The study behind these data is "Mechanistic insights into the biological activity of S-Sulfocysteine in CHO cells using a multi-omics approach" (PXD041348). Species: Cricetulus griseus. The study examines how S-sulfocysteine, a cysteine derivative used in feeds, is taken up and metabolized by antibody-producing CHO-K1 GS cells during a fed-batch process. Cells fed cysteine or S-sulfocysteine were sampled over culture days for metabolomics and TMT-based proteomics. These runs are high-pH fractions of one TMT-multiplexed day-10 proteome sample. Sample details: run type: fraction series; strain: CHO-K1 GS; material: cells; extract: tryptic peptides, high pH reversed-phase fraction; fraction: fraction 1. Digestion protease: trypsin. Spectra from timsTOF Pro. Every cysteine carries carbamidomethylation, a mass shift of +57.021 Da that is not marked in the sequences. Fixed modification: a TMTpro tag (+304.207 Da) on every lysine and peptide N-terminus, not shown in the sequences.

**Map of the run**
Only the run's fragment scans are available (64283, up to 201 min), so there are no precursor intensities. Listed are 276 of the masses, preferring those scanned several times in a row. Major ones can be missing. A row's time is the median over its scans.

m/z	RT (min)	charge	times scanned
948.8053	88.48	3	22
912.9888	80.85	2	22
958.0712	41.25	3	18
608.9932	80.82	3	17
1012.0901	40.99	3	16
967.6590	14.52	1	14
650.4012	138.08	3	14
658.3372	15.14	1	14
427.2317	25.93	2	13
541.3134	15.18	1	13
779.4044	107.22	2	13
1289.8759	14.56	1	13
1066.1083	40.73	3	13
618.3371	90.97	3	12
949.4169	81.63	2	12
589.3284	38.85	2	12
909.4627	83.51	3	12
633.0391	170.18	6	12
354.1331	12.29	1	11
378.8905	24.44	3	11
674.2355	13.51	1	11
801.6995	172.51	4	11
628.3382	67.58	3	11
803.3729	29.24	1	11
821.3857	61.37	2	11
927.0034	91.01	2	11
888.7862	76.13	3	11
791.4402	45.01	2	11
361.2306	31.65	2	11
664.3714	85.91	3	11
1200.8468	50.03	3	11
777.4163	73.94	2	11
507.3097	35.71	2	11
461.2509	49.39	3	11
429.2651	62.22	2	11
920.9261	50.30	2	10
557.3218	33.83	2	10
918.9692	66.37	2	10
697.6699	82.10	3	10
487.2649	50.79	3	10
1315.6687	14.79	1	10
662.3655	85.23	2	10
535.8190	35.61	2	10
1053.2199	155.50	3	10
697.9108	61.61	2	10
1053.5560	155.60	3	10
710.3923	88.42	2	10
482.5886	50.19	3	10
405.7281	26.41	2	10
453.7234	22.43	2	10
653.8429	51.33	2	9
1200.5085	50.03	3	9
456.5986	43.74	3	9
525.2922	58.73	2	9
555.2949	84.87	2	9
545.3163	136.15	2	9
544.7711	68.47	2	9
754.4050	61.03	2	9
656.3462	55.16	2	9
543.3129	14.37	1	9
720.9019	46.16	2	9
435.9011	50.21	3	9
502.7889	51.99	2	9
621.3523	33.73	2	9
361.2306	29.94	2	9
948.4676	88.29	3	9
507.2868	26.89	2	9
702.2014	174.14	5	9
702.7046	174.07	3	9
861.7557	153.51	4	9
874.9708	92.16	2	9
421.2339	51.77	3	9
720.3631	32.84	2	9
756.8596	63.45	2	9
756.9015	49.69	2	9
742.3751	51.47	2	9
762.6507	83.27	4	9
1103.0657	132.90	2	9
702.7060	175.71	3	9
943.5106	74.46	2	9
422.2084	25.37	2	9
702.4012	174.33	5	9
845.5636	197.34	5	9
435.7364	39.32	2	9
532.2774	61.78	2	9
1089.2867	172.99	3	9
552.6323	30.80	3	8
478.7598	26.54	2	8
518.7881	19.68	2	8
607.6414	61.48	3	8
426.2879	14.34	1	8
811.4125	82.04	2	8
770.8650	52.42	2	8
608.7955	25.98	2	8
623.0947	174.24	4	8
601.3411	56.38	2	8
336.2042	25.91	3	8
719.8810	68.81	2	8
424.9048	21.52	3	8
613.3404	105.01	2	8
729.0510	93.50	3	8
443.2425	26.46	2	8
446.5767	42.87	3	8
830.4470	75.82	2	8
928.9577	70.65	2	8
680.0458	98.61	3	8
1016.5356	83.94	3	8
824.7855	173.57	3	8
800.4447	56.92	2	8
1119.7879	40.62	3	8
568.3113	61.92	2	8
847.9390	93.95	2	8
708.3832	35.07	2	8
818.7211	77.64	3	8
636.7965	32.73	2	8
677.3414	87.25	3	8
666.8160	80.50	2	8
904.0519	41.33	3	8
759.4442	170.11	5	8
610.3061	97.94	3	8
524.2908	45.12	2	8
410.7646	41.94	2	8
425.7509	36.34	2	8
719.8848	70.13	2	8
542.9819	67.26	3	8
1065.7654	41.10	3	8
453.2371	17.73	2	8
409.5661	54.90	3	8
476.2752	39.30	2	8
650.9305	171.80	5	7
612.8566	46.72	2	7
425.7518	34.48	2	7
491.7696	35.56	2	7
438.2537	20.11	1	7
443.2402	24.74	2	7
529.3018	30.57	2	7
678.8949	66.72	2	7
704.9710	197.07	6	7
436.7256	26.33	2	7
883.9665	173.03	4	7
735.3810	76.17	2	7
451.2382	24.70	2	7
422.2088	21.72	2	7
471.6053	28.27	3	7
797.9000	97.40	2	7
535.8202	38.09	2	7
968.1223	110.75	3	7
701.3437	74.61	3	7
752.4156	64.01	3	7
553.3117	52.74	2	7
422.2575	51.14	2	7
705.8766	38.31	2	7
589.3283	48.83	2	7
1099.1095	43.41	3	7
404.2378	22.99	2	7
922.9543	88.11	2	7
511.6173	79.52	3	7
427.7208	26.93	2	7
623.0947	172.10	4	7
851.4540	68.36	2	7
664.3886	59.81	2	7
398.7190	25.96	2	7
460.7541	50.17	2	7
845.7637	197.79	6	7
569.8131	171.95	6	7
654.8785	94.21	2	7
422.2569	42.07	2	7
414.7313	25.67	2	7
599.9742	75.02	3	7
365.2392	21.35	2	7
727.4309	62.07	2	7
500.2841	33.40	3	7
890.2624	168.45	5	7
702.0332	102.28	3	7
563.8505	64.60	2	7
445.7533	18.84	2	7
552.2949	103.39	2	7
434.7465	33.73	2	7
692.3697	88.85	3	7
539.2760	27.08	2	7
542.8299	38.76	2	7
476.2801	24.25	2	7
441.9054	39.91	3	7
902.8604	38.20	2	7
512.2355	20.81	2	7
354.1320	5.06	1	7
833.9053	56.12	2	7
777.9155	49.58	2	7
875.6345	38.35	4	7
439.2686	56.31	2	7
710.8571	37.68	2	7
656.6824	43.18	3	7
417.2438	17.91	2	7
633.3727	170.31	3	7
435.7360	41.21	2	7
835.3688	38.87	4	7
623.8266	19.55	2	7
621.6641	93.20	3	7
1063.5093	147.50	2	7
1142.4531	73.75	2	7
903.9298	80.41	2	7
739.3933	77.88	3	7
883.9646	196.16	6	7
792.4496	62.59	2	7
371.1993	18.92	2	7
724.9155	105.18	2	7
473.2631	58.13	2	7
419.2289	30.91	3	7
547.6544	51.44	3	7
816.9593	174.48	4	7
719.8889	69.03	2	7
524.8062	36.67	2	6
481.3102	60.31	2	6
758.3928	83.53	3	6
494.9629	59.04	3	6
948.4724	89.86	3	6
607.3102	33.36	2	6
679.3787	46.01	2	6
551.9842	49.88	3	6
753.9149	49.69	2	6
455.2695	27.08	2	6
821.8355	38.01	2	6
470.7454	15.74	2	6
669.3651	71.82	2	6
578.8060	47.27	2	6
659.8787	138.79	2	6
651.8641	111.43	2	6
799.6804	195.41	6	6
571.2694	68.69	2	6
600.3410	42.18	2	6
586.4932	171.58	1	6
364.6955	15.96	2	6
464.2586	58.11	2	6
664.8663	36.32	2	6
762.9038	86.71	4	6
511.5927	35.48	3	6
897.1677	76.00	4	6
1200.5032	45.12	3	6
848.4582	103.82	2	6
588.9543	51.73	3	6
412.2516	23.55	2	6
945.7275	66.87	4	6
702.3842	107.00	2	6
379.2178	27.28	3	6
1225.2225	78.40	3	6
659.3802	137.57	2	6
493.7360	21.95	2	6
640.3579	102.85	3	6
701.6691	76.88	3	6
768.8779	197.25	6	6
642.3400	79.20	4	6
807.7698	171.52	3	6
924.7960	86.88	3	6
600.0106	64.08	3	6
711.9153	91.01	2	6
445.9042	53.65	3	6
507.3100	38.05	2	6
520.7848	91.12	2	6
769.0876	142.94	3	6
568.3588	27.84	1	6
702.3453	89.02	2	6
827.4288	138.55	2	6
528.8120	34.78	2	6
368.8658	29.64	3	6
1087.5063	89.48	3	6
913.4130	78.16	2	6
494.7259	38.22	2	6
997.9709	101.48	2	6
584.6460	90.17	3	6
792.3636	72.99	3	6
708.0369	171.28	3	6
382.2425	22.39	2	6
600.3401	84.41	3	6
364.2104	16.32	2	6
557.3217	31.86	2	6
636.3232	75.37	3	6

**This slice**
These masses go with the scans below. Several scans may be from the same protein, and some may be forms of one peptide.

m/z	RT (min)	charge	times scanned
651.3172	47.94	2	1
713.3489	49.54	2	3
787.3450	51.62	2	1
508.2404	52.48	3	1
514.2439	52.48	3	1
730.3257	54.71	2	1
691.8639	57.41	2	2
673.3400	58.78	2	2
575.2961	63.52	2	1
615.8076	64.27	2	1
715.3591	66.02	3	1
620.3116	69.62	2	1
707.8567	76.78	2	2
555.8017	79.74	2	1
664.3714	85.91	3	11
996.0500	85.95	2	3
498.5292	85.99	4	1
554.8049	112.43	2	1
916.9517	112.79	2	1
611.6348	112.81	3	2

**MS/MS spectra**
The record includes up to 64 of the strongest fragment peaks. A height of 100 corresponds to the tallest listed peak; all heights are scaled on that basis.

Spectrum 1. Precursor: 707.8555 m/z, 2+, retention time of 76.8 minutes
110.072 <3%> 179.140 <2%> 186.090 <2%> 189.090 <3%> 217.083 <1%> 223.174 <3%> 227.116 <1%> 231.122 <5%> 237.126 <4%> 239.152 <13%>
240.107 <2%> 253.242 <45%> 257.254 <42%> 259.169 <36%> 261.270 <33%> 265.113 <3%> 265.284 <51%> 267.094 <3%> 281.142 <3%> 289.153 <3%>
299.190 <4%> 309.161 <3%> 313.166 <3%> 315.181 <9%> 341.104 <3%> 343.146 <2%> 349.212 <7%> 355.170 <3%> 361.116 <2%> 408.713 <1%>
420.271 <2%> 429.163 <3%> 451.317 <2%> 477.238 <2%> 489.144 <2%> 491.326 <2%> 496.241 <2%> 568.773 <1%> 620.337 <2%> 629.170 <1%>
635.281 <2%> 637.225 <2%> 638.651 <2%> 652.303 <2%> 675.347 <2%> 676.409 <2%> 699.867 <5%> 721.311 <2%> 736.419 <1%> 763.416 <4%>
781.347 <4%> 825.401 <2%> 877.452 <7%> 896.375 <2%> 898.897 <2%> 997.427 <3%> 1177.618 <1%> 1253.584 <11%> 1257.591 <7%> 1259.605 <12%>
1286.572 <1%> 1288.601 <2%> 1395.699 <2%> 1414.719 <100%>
Candidate: LTDENFESR - moderate, 80%
Source protein: Protein disulfide-isomerase (A0A8C2LPG3), if the peptide is right
Peak assignments: 1414.719 p; 877.452 b5; 763.416 b4; 781.347 y6; 997.427 y8; 635.281 y5-NH3; 652.303 y5; 896.375 y7

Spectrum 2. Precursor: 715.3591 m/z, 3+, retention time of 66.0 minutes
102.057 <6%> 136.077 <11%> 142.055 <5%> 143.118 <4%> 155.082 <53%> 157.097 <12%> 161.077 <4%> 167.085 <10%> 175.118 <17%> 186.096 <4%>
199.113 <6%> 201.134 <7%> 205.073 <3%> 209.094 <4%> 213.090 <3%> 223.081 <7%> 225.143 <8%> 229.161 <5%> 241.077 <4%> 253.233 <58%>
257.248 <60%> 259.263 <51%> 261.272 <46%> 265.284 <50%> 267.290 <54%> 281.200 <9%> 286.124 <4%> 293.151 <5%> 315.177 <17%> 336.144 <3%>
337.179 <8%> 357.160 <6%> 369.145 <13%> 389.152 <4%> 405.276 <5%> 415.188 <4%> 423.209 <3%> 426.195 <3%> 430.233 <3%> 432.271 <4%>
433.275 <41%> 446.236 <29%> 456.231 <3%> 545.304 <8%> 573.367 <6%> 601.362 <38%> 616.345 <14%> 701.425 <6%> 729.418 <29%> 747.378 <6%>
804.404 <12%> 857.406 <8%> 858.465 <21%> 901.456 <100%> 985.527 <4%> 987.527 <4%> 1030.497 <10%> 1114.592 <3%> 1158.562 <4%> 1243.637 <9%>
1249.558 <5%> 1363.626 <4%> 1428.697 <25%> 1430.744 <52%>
Candidate: QPAQEQQEPGMAVPSSR - very high, 99%
Source protein: Small ribosomal subunit protein mS23 (Mrps23, G3H1E0)
Peak assignments: 901.456 y9; 433.275 b1; 601.362 b3; 729.418 b4; 446.236 y4; 858.465 b5; 175.118 y1; 616.345 y6; 804.404 y8; 1030.497 y10; 1243.637 b8; 545.304 y5; 357.160 internal PGMA; 747.378 y7; 573.367 a3; 701.425 a4; 405.276 a1; 286.124 internal PGM; 1158.562 y11; 456.231 internal PGMAV; 1114.592 b7; 426.195 internal PAQE

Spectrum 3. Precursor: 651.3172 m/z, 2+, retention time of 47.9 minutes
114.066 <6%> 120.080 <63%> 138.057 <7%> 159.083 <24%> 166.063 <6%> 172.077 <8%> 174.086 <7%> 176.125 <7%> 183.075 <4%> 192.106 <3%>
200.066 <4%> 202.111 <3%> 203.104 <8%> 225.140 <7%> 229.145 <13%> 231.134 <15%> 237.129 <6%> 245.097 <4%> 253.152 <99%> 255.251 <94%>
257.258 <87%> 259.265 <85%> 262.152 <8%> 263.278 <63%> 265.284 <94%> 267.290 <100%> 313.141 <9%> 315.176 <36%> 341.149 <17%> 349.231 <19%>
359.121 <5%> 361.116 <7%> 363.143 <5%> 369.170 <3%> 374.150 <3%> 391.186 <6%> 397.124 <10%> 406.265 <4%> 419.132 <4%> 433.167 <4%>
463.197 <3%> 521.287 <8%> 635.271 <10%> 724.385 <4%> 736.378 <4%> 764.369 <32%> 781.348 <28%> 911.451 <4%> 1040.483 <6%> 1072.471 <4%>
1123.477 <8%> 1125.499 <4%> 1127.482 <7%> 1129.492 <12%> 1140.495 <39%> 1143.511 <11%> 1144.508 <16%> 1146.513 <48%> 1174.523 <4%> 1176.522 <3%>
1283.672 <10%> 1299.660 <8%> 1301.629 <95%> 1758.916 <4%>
Candidate: TDENFESR - low, 45%
Source protein: Protein disulfide-isomerase (A0A8C2LPG3), if the peptide is right
Peak assignments: 1301.629 p; 120.080 imm. F; 764.369 b4; 781.348 y6; 635.271 y5-NH3; 262.152 y2; 521.287 b2; 391.186 y3; 1040.483 b6; 911.451 b5; 406.265 b1; 736.378 a4

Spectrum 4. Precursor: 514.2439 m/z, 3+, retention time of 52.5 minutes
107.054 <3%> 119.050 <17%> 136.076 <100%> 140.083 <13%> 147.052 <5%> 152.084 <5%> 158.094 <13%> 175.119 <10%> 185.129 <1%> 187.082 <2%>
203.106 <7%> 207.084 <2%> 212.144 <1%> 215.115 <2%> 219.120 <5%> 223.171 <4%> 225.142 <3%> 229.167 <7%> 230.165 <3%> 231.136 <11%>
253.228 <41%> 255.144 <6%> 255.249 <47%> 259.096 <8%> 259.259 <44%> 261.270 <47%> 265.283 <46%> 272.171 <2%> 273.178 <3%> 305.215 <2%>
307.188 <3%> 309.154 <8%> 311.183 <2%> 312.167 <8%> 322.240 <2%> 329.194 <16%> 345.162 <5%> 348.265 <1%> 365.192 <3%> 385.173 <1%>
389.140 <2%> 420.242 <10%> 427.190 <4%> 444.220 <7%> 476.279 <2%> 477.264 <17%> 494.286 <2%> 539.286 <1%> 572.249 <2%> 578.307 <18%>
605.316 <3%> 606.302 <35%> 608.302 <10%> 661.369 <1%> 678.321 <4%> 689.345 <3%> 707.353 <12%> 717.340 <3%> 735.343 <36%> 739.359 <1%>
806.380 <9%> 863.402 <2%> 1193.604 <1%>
Candidate: DGEEAGAYDGPR - very high, 99%
Source protein: Protein disulfide-isomerase (A0A8C2LPG3)
Peak assignments: 136.076 imm. Y; 735.343 b4; 606.302 b3; 578.307 a3; 477.264 b2; 329.194 y3; 158.094 y1-NH3; 707.353 a4; 175.119 y1; 420.242 b1; 806.380 b5; 312.167 y3-NH3; 444.220 y4; 255.144 y2-NH3; 427.190 y4-NH3; 678.321 y6; 717.340 b4-H2O; 305.215 cleaved tag; 311.183 y3-H2O; 272.171 y2; 863.402 b6

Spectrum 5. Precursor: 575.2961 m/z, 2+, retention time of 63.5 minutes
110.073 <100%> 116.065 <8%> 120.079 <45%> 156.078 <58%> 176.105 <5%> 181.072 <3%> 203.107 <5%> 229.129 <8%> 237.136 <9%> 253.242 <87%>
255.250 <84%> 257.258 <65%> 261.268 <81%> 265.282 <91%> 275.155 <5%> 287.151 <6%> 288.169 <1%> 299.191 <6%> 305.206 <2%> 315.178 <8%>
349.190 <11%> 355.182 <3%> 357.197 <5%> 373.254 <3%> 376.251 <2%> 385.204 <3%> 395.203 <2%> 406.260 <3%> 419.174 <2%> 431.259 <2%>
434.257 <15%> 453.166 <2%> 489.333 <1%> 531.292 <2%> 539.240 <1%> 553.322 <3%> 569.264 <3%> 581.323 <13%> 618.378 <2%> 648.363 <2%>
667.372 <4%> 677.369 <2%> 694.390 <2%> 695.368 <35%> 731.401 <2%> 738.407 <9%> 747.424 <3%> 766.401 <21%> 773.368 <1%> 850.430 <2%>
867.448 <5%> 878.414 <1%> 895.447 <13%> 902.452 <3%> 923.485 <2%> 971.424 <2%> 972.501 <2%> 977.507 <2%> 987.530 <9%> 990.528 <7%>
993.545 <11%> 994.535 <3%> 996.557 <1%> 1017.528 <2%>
Candidate: unidentified

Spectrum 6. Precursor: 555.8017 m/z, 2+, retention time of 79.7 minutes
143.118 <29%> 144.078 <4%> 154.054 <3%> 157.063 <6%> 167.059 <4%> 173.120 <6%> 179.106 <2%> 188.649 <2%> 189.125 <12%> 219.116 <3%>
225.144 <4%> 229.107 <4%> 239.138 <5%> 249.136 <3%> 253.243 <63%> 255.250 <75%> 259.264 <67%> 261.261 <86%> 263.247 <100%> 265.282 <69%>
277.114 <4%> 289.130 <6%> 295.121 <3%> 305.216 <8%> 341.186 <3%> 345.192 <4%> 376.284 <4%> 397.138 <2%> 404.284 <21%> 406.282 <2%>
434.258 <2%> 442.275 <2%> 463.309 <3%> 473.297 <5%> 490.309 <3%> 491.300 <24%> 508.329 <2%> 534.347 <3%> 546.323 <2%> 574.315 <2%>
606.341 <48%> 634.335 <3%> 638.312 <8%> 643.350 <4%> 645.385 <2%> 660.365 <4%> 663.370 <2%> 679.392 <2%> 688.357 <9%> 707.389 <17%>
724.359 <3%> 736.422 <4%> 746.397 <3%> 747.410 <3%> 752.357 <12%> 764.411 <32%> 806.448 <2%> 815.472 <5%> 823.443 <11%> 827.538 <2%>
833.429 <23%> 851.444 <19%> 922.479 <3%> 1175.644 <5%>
Candidate: VSDTGSAGL - very high, 99%
Source protein: Protein disulfide-isomerase (A0A8C2LPG3)
Peak assignments: 606.341 b3; 764.411 b5; 833.429 b6-H2O; 404.284 b1; 851.444 b6; 707.389 b4; 189.125 y2; 823.443 a6; 305.216 cleaved tag; 376.284 a1; 746.397 b5-H2O; 922.479 b7; 679.392 a4

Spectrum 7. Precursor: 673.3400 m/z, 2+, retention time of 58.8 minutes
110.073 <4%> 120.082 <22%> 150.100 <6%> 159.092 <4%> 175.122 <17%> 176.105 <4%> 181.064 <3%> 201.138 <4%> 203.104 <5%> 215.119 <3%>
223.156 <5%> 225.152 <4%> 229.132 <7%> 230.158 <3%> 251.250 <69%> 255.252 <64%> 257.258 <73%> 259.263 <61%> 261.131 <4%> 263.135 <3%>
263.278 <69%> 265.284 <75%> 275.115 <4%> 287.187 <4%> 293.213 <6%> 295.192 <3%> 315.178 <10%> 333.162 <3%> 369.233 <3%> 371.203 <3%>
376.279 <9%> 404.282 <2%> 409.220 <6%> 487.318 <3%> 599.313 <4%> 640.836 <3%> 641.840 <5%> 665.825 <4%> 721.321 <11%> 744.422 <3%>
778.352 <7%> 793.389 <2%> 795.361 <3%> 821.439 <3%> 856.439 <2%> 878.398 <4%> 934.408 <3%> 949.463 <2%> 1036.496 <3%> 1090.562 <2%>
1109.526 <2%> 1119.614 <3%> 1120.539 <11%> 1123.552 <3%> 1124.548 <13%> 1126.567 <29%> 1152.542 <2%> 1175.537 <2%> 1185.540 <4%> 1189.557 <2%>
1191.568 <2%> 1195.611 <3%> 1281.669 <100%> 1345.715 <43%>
Candidate: VM[+15.9949]QEEFSR - very low, 25%
Source protein: Protein disulfide-isomerase (A0A8C2LPG3), if the peptide is right
Peak assignments: 120.082 imm. F; 175.122 y1; 778.352 y6-NH3; 409.220 y3; 878.398 y7-CH4SO; 487.318 b2-CH4SO; 795.361 y6; 744.422 b4-CH4SO; 404.282 b1

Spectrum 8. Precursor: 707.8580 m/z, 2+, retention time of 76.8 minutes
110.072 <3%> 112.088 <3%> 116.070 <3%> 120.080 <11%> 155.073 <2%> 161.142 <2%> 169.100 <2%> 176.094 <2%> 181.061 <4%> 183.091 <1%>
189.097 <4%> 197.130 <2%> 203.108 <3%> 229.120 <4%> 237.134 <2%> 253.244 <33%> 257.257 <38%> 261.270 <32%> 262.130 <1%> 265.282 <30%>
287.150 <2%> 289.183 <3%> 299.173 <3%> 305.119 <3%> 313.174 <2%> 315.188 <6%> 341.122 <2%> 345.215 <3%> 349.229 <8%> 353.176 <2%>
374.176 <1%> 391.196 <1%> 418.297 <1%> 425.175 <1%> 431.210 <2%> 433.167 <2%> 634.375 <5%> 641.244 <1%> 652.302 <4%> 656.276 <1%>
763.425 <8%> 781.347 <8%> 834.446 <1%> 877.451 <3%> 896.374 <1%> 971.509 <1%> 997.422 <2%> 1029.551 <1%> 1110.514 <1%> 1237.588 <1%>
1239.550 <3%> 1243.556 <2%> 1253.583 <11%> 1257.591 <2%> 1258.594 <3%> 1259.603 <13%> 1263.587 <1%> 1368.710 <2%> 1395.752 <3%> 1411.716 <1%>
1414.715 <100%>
Candidate: LTDENFESR - high, 85%
Source protein: Protein disulfide-isomerase (A0A8C2LPG3)
Peak assignments: 1414.715 p; 120.080 imm. F; 763.425 b4; 781.347 y6; 634.375 b3; 652.302 y5; 112.088 imm. R-NH3; 877.451 b5; 997.422 y8; 896.374 y7; 391.196 y3; 418.297 b1

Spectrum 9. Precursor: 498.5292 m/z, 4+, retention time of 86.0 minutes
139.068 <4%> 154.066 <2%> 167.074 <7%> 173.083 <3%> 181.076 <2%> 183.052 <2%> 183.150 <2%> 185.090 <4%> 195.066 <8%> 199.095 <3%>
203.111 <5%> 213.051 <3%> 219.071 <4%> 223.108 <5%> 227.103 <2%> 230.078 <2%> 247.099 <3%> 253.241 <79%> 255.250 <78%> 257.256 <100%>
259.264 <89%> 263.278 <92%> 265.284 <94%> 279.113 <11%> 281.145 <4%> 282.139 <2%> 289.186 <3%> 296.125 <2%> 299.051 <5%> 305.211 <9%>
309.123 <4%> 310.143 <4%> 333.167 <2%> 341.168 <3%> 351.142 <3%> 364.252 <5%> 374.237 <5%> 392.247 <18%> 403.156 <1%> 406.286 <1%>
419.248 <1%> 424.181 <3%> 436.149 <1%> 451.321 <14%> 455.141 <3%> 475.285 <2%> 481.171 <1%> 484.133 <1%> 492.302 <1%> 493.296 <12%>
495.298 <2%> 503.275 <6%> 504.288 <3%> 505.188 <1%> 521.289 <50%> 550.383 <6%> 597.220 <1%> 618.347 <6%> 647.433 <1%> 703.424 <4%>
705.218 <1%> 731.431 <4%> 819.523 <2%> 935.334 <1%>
Candidate: SEPIPETNDGPVK - very high, 99%
Source protein: Protein disulfide-isomerase (A0A8C2LPG3)
Peak assignments: 521.289 b2; 392.247 b1; 451.321 y1; 493.296 a2; 503.275 b2-H2O; 618.347 b3; 550.383 y2; 364.252 a1; 731.431 b4; 647.433 y3

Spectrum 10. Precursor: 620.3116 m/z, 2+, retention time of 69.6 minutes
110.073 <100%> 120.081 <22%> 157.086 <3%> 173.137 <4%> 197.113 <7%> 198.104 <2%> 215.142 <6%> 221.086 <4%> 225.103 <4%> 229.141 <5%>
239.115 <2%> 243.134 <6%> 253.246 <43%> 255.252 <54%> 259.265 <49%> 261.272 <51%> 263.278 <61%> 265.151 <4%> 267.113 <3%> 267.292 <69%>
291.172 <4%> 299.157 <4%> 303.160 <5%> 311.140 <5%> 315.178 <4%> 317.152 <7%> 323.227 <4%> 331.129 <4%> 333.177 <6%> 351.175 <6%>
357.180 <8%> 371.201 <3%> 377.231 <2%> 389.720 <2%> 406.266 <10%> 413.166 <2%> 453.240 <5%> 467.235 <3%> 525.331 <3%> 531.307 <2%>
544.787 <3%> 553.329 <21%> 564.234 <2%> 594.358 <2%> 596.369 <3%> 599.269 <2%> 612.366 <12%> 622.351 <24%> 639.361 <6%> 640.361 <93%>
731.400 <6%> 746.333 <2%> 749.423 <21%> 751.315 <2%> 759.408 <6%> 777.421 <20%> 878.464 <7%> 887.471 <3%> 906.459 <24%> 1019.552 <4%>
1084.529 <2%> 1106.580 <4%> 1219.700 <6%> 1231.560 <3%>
Candidate: TFSHELSD - very high, 98%
Source protein: Protein disulfide-isomerase (A0A8C2LPG3)
Peak assignments: 110.073 imm. H; 640.361 b3; 622.351 b3-H2O; 906.459 b5; 120.081 imm. F; 749.423 a4; 553.329 b2; 777.421 b4; 612.366 a3; 406.266 b1; 878.464 a5; 759.408 b4-H2O; 1106.580 b7; 1019.552 b6; 525.331 a2; 544.787 b7-H2O++

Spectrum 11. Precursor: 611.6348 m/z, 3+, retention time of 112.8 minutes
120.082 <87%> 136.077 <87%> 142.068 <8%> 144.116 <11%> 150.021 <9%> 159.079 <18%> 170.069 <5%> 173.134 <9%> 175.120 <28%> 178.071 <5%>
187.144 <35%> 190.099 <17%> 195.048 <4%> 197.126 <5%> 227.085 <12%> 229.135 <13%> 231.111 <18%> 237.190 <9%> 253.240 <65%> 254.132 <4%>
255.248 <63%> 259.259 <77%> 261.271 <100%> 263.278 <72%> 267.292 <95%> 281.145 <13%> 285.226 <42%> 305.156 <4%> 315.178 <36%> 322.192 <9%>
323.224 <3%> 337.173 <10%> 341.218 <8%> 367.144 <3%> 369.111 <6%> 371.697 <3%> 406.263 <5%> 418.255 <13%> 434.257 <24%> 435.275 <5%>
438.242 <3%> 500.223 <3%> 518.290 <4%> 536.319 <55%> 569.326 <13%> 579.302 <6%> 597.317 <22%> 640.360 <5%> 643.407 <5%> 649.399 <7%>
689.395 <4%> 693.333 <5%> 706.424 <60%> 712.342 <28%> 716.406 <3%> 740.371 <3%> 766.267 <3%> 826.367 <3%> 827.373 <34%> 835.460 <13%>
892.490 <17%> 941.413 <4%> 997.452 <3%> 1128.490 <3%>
Candidate: EYDDNGEGITLFR - very high, 99%
Source protein: Protein disulfide-isomerase (A0A8C2LPG3)
Peak assignments: 136.077 imm. Y; 120.082 imm. F; 706.424 y6; 536.319 y4; 827.373 b4; 175.120 y1; 712.342 b3; 434.257 b1; 597.317 b2; 892.490 y8; 569.326 a2; 835.460 y7; 322.192 y2; 649.399 y5; 579.302 b2-H2O; 406.263 a1; 435.275 y3; 941.413 b5; 305.156 y2-NH3; 689.395 y6-NH3; 438.242 y8-NH3++

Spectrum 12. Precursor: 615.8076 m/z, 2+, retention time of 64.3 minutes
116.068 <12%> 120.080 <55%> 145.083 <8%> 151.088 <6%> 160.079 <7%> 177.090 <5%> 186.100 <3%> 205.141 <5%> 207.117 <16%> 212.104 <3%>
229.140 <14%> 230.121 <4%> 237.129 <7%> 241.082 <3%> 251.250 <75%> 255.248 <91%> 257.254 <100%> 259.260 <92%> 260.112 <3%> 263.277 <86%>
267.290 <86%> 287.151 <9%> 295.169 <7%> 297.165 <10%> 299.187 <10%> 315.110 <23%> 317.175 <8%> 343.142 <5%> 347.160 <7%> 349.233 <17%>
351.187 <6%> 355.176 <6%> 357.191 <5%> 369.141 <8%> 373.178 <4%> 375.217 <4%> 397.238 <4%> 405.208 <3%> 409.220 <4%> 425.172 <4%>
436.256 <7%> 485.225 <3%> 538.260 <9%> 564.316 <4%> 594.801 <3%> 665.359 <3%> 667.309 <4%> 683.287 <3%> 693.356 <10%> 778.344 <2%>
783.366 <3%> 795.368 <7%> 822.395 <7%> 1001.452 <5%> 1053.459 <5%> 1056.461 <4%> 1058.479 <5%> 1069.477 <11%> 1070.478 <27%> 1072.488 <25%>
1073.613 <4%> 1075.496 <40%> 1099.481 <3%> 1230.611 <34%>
Candidate: MQEEFSR - very low, 35%
Source protein: Protein disulfide-isomerase (A0A8C2LPG3), if the peptide is right
Peak assignments: 120.080 imm. F; 1230.611 p; 693.356 b3; 538.260 y4; 795.368 y6; 436.256 b1; 822.395 b4; 564.316 b2; 667.309 y5; 409.220 y3; 665.359 a3; 778.344 y6-NH3

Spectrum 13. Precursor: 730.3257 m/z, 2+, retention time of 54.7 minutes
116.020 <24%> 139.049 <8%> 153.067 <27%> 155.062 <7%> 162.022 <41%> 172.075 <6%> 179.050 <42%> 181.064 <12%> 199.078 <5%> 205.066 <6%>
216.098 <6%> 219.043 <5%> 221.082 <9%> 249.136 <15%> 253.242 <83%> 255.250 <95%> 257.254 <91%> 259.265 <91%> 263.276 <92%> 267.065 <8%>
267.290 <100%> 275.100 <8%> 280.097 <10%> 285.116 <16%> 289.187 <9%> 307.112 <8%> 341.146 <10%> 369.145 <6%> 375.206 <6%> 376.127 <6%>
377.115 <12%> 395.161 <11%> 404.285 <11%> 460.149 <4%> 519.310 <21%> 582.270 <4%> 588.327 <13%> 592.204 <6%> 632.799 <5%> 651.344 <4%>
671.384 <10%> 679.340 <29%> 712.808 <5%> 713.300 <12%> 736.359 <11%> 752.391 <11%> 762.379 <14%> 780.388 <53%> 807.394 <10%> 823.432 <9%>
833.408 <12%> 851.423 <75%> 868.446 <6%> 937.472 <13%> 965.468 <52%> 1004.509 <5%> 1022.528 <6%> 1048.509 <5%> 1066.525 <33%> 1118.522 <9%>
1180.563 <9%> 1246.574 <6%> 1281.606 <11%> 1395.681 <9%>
Candidate: VDCTANTNTC - very high, 99%
Source protein: Protein disulfide-isomerase (A0A8C2LPG3)
Peak assignments: 851.423 b5; 780.388 b4; 965.468 b6; 179.050 y1; 1066.525 b7; 679.340 b3; 519.310 b2; 762.379 b4-H2O; 937.472 a6; 833.408 b5-H2O; 377.115 y3-NH3; 1281.606 b9; 752.391 a4; 404.285 b1; 280.097 y2; 823.432 a5; 1180.563 b8; 592.204 y5-NH3; 376.127 y3-H2O; 1048.509 b7-H2O; 651.344 a3

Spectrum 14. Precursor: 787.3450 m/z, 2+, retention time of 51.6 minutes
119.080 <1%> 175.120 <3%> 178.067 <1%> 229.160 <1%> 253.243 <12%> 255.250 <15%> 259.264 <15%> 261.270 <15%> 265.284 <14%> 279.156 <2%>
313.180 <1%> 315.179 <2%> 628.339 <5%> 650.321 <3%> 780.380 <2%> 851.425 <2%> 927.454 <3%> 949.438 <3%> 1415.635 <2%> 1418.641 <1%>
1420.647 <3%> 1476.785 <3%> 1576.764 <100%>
Candidate: VDCTANTNTCN - low, 60%
Source protein: Protein disulfide-isomerase (A0A8C2LPG3), if the peptide is right
Peak assignments: 780.380 b4; 851.425 b5

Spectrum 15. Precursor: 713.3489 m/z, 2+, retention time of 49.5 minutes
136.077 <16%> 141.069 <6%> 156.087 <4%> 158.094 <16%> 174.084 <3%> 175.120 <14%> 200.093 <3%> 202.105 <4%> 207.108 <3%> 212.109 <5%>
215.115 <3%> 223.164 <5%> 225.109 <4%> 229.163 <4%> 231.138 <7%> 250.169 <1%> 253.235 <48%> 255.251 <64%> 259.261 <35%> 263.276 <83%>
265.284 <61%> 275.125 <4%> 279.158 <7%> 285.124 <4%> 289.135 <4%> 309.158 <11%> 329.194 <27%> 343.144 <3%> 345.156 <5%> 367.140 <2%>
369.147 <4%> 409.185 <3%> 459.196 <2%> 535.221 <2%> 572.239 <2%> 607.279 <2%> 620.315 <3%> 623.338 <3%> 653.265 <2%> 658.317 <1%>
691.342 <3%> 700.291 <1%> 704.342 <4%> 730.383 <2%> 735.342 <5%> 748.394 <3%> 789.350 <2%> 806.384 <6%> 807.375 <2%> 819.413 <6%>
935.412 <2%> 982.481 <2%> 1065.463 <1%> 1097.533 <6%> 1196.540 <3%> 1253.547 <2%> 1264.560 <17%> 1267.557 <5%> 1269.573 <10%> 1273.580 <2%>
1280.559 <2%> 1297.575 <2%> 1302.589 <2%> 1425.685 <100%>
Against scan 4, this peptide measures about 115.03 Da lighter. The peaks in common include that scan's y1 and y3. Shifted by that mass: scan 4's b4 to 620.315 (b3 here).
Candidate: GEEAGAYDGPR - very high, 99%
Source protein: Protein disulfide-isomerase (A0A8C2LPG3)
Peak assignments: 1425.685 p; 329.194 y3; 136.077 imm. Y; 158.094 y1-NH3; 175.120 y1; 819.413 b6; 806.384 y8; 735.342 y7; 704.342 p-H2O++; 620.315 b3; 748.394 b5; 789.350 y8-NH3; 607.279 y5; 730.383 b5-H2O; 935.412 y9; 982.481 b7

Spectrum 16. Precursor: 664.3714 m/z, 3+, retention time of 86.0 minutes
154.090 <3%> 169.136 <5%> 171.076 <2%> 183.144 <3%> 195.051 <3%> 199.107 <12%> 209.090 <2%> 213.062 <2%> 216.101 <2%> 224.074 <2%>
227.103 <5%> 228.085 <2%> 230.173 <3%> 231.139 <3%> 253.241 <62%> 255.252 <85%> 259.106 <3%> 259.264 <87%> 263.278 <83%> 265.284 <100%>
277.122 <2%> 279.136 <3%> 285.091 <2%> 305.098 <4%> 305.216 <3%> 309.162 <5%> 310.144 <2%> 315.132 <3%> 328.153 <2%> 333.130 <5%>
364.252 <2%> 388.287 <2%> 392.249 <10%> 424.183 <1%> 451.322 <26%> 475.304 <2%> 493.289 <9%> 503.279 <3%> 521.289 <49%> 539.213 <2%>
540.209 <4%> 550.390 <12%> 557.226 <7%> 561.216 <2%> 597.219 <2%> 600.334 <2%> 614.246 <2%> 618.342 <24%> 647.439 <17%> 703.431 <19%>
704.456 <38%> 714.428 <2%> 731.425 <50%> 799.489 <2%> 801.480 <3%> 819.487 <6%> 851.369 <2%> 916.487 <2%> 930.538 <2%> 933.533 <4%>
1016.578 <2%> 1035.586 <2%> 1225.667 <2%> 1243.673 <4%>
Same neutral mass as scan 9, at another charge and at about the same time. Shared peaks include scan 9's b1, b2, b3, b4, y1, y2 and y3.
Candidate: SEPIPETNDGPVK - very high, 99%
Source protein: Protein disulfide-isomerase (A0A8C2LPG3)
Peak assignments: 731.425 b4; 521.289 b2; 704.456 y4; 451.322 y1; 618.342 b3; 703.431 a4; 647.439 y3; 550.390 y2; 392.249 b1; 493.289 a2; 819.487 y5; 933.533 y6; 1243.673 y9-NH3; 305.216 cleaved tag; 503.279 b2-H2O; 801.480 y5-H2O; 364.252 a1; 600.334 b3-H2O; 614.246 internal PETNDG; 328.153 internal PET; 1016.578 y7-H2O

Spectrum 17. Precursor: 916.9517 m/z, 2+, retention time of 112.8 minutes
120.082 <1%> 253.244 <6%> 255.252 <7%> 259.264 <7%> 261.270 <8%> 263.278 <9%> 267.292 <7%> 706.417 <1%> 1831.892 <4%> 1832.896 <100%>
Candidate: EYDDNGEGITLFR - low, 60%
Source protein: Protein disulfide-isomerase (A0A8C2LPG3), if the peptide is right
Peak assignments: 1832.896 p; 706.417 y6; 120.082 imm. F

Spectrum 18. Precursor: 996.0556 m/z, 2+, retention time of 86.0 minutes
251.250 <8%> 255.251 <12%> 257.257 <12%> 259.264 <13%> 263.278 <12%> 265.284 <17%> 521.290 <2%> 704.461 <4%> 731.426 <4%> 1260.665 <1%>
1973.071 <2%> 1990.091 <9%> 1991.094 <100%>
The same neutral mass as scan 16, in a different charge state and at about the same time. The peaks in common include scan 16's b2, b4 and y4.
Candidate: SEPIPETNDGPVK - high, 90%
Source protein: Protein disulfide-isomerase (A0A8C2LPG3)
Peak assignments: 1991.094 p; 731.426 b4; 704.461 y4; 521.290 b2; 1260.665 y9

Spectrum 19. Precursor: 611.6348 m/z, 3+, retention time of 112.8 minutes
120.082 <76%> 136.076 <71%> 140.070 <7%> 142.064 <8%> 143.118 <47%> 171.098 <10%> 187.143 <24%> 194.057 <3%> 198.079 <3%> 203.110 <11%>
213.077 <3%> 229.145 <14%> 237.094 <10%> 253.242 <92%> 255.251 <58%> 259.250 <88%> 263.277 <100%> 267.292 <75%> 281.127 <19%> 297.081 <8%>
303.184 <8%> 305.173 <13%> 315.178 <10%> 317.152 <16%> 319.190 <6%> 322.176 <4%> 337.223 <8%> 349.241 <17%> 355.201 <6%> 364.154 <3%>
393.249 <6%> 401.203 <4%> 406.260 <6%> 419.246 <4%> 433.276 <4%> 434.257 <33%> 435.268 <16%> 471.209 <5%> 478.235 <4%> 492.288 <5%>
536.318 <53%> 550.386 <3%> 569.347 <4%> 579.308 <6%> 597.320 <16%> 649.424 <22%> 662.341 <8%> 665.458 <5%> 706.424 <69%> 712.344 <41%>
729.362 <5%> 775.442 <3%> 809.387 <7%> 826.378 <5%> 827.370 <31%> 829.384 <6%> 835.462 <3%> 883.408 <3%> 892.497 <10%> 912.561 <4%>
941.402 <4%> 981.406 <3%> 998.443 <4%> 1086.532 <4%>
Same precursor as scan 11 and at about the same time. The peaks in common include scan 11's b3, b4, b5, y3, y4, y6, y7 and y8.
Candidate: EYDDNGEGITLFR - very high, 99%
Source protein: Protein disulfide-isomerase (A0A8C2LPG3)
Peak assignments: 120.082 imm. F; 136.076 imm. Y; 706.424 y6; 536.318 y4; 712.344 b3; 434.257 b1; 827.370 b4; 597.320 b2; 435.268 y3; 892.497 y8; 579.308 b2-H2O; 406.260 a1; 941.402 b5; 401.203 internal EGIT; 998.443 b6; 981.406 b6-NH3; 835.462 y7

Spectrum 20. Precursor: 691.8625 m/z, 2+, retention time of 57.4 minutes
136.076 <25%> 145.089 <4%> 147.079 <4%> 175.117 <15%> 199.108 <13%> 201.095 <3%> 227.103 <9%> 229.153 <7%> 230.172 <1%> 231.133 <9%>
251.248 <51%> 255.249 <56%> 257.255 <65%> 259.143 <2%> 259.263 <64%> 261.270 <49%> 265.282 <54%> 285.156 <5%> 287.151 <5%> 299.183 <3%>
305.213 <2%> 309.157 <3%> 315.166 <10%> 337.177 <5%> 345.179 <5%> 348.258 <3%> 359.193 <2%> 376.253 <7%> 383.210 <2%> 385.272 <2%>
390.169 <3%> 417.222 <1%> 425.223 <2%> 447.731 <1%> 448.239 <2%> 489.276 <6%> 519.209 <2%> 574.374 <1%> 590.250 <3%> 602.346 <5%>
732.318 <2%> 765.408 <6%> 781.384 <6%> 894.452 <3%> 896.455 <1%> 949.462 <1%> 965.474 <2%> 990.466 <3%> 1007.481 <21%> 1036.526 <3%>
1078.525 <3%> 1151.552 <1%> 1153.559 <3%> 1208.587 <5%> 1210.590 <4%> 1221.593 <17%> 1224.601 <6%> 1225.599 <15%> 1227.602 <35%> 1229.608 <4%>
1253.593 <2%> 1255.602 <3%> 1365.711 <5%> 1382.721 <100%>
Candidate: APEYEAAATR - high, 90%
Source protein: Protein disulfide-isomerase (A0A8C2LPG3)
Peak assignments: 1382.721 p; 136.076 imm. Y; 1007.481 y9; 175.117 y1; 376.253 b1; 489.276 y5; 781.384 y7; 765.408 b4; 602.346 b3; 348.258 a1; 894.452 b5; 1036.526 b7; 990.466 y9-NH3; 259.143 y2-NH3; 305.213 cleaved tag

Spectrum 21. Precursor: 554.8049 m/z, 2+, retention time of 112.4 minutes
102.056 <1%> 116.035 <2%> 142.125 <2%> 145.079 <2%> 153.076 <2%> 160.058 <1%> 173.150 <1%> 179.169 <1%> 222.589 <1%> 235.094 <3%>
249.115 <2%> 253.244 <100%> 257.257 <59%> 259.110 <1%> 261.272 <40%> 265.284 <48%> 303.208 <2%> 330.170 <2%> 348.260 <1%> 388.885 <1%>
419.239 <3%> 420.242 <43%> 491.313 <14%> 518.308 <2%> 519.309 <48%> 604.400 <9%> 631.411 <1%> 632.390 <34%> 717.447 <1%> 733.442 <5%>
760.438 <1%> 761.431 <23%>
Candidate: DVIELTD - low, 45% / DVLELTD - low, 45%
Source protein: Protein disulfide-isomerase (A0A8C2LPG3)
Peak assignments, taking the likeliest candidate: 519.309 b2; 420.242 b1; 632.390 b3; 761.431 b4; 491.313 a2; 604.400 a3; 733.442 a4; 235.094 y2; 116.035 y1-H2O; 330.170 y3-H2O; 102.056 imm. E

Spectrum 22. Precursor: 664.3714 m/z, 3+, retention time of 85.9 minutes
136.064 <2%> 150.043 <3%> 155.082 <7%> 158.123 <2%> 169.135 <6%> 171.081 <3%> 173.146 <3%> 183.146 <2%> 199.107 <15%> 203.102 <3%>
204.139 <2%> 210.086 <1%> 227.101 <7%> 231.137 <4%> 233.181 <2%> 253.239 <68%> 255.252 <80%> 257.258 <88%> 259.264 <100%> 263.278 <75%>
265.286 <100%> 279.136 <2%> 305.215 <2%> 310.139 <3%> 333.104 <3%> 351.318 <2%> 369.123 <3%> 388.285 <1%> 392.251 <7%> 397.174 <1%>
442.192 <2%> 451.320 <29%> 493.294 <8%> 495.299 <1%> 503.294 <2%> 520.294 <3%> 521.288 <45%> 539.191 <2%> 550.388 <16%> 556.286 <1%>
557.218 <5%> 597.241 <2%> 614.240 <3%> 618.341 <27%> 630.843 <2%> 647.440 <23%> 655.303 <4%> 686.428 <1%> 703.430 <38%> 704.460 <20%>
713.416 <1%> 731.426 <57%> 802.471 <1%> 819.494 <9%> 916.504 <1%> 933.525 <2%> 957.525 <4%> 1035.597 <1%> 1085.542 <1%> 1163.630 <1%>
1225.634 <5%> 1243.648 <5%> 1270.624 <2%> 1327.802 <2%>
The same precursor as scan 16 and at about the same time. The peaks in common include scan 16's b3, b4, y1, y2, y3, y4, y5 and y6.
Candidate: SEPIPETNDGPVK - very high, 99%
Source protein: Protein disulfide-isomerase (A0A8C2LPG3)
Peak assignments: 731.426 b4; 521.288 b2; 703.430 a4; 451.320 y1; 618.341 b3; 647.440 y3; 704.460 y4; 550.388 y2; 819.494 y5; 493.294 a2; 392.251 b1; 1243.648 y9-NH3; 557.218 internal PETND; 957.525 b6; 614.240 internal PETNDG; 442.192 internal PETN; 305.215 cleaved tag; 933.525 y6; 1270.624 b9-NH3; 630.843 y9++; 916.504 y6-NH3; 1163.630 y8; 713.416 b4-H2O; 802.471 y5-NH3

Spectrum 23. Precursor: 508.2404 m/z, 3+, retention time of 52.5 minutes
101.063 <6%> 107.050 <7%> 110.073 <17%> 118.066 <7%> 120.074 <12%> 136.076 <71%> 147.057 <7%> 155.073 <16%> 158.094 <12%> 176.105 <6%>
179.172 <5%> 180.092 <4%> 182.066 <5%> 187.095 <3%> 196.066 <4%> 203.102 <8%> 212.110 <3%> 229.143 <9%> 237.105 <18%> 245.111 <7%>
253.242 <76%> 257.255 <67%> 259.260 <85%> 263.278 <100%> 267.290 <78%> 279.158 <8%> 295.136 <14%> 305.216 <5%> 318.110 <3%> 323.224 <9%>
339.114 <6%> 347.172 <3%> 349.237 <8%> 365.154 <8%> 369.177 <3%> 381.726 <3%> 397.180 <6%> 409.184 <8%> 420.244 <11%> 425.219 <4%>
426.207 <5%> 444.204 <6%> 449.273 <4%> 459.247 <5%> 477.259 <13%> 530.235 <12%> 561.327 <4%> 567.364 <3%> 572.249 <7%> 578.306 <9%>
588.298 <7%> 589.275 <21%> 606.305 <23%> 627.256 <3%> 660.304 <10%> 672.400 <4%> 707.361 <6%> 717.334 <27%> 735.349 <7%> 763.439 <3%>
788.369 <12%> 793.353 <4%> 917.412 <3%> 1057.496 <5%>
Against scan 4, the neutral mass is about 18.01 Da lighter. Recurring here: that scan's b1, b2, b3 and b4. Moved by the same mass: scan 4's y4 to 426.207, y6 to 660.304.
Candidate: DGEEAGAYD[-18.0106]GPR - high, 85%
Source protein: Protein disulfide-isomerase (A0A8C2LPG3)
Peak assignments: 136.076 imm. Y; 717.334 y7; 606.305 b3; 589.275 y5; 295.136 y5++; 477.259 b2; 158.094 y1-NH3; 788.369 y8; 420.244 b1; 660.304 y6; 578.306 a3; 409.184 y4-NH3; 572.249 y5-NH3; 588.298 b3-H2O; 735.349 b4; 459.247 b2-H2O; 426.207 y4; 305.216 cleaved tag; 449.273 a2; 917.412 y9; 318.110 internal YD[-18.0106]G

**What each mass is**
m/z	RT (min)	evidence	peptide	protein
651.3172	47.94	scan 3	TDENFESR (only a guess)	Protein disulfide-isomerase (A0A8C2LPG3), if the peptide is right
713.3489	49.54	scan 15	GEEAGAYDGPR	Protein disulfide-isomerase (A0A8C2LPG3)
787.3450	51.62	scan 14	VDCTANTNTCN (uncertain)	Protein disulfide-isomerase (A0A8C2LPG3), if the peptide is right
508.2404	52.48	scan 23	DGEEAGAYD[-18.0106]GPR	Protein disulfide-isomerase (A0A8C2LPG3)
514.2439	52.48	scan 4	DGEEAGAYDGPR	Protein disulfide-isomerase (A0A8C2LPG3)
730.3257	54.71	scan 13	VDCTANTNTC	Protein disulfide-isomerase (A0A8C2LPG3)
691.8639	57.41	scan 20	APEYEAAATR	Protein disulfide-isomerase (A0A8C2LPG3)
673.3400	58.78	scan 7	VM[+15.9949]QEEFSR (only a guess)	Protein disulfide-isomerase (A0A8C2LPG3), if the peptide is right
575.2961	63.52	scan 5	not assigned	-
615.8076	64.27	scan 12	MQEEFSR (only a guess)	Protein disulfide-isomerase (A0A8C2LPG3), if the peptide is right
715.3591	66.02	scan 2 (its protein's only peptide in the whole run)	QPAQEQQEPGMAVPSSR	Mrps23 (rests on one peptide)
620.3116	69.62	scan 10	TFSHELSD	Protein disulfide-isomerase (A0A8C2LPG3)
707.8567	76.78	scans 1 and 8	LTDENFESR	Protein disulfide-isomerase (A0A8C2LPG3)
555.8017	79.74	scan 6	VSDTGSAGL	Protein disulfide-isomerase (A0A8C2LPG3)
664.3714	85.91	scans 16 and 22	SEPIPETNDGPVK	Protein disulfide-isomerase (A0A8C2LPG3)
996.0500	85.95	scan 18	SEPIPETNDGPVK	Protein disulfide-isomerase (A0A8C2LPG3)
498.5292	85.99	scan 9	SEPIPETNDGPVK	Protein disulfide-isomerase (A0A8C2LPG3)
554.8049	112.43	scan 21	DVIELTD (I or L uncertain)	Protein disulfide-isomerase (A0A8C2LPG3)
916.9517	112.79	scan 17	EYDDNGEGITLFR (uncertain)	Protein disulfide-isomerase (A0A8C2LPG3), if the peptide is right
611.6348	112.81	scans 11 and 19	EYDDNGEGITLFR	Protein disulfide-isomerase (A0A8C2LPG3)

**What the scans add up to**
- Scans 4, 6, 8, 9, 10, 11, 13, 15, 16, 18, 19, 20, 21, 22 and 23: 10 peptides of Protein disulfide-isomerase (A0A8C2LPG3). These scans cover residues 26-47, 64-73, 83-92, 108-119, 195-207, 306-313 and 367-379 of its 505 residues. Scans 1, 3, 7, 12, 14 and 17 may belong here too.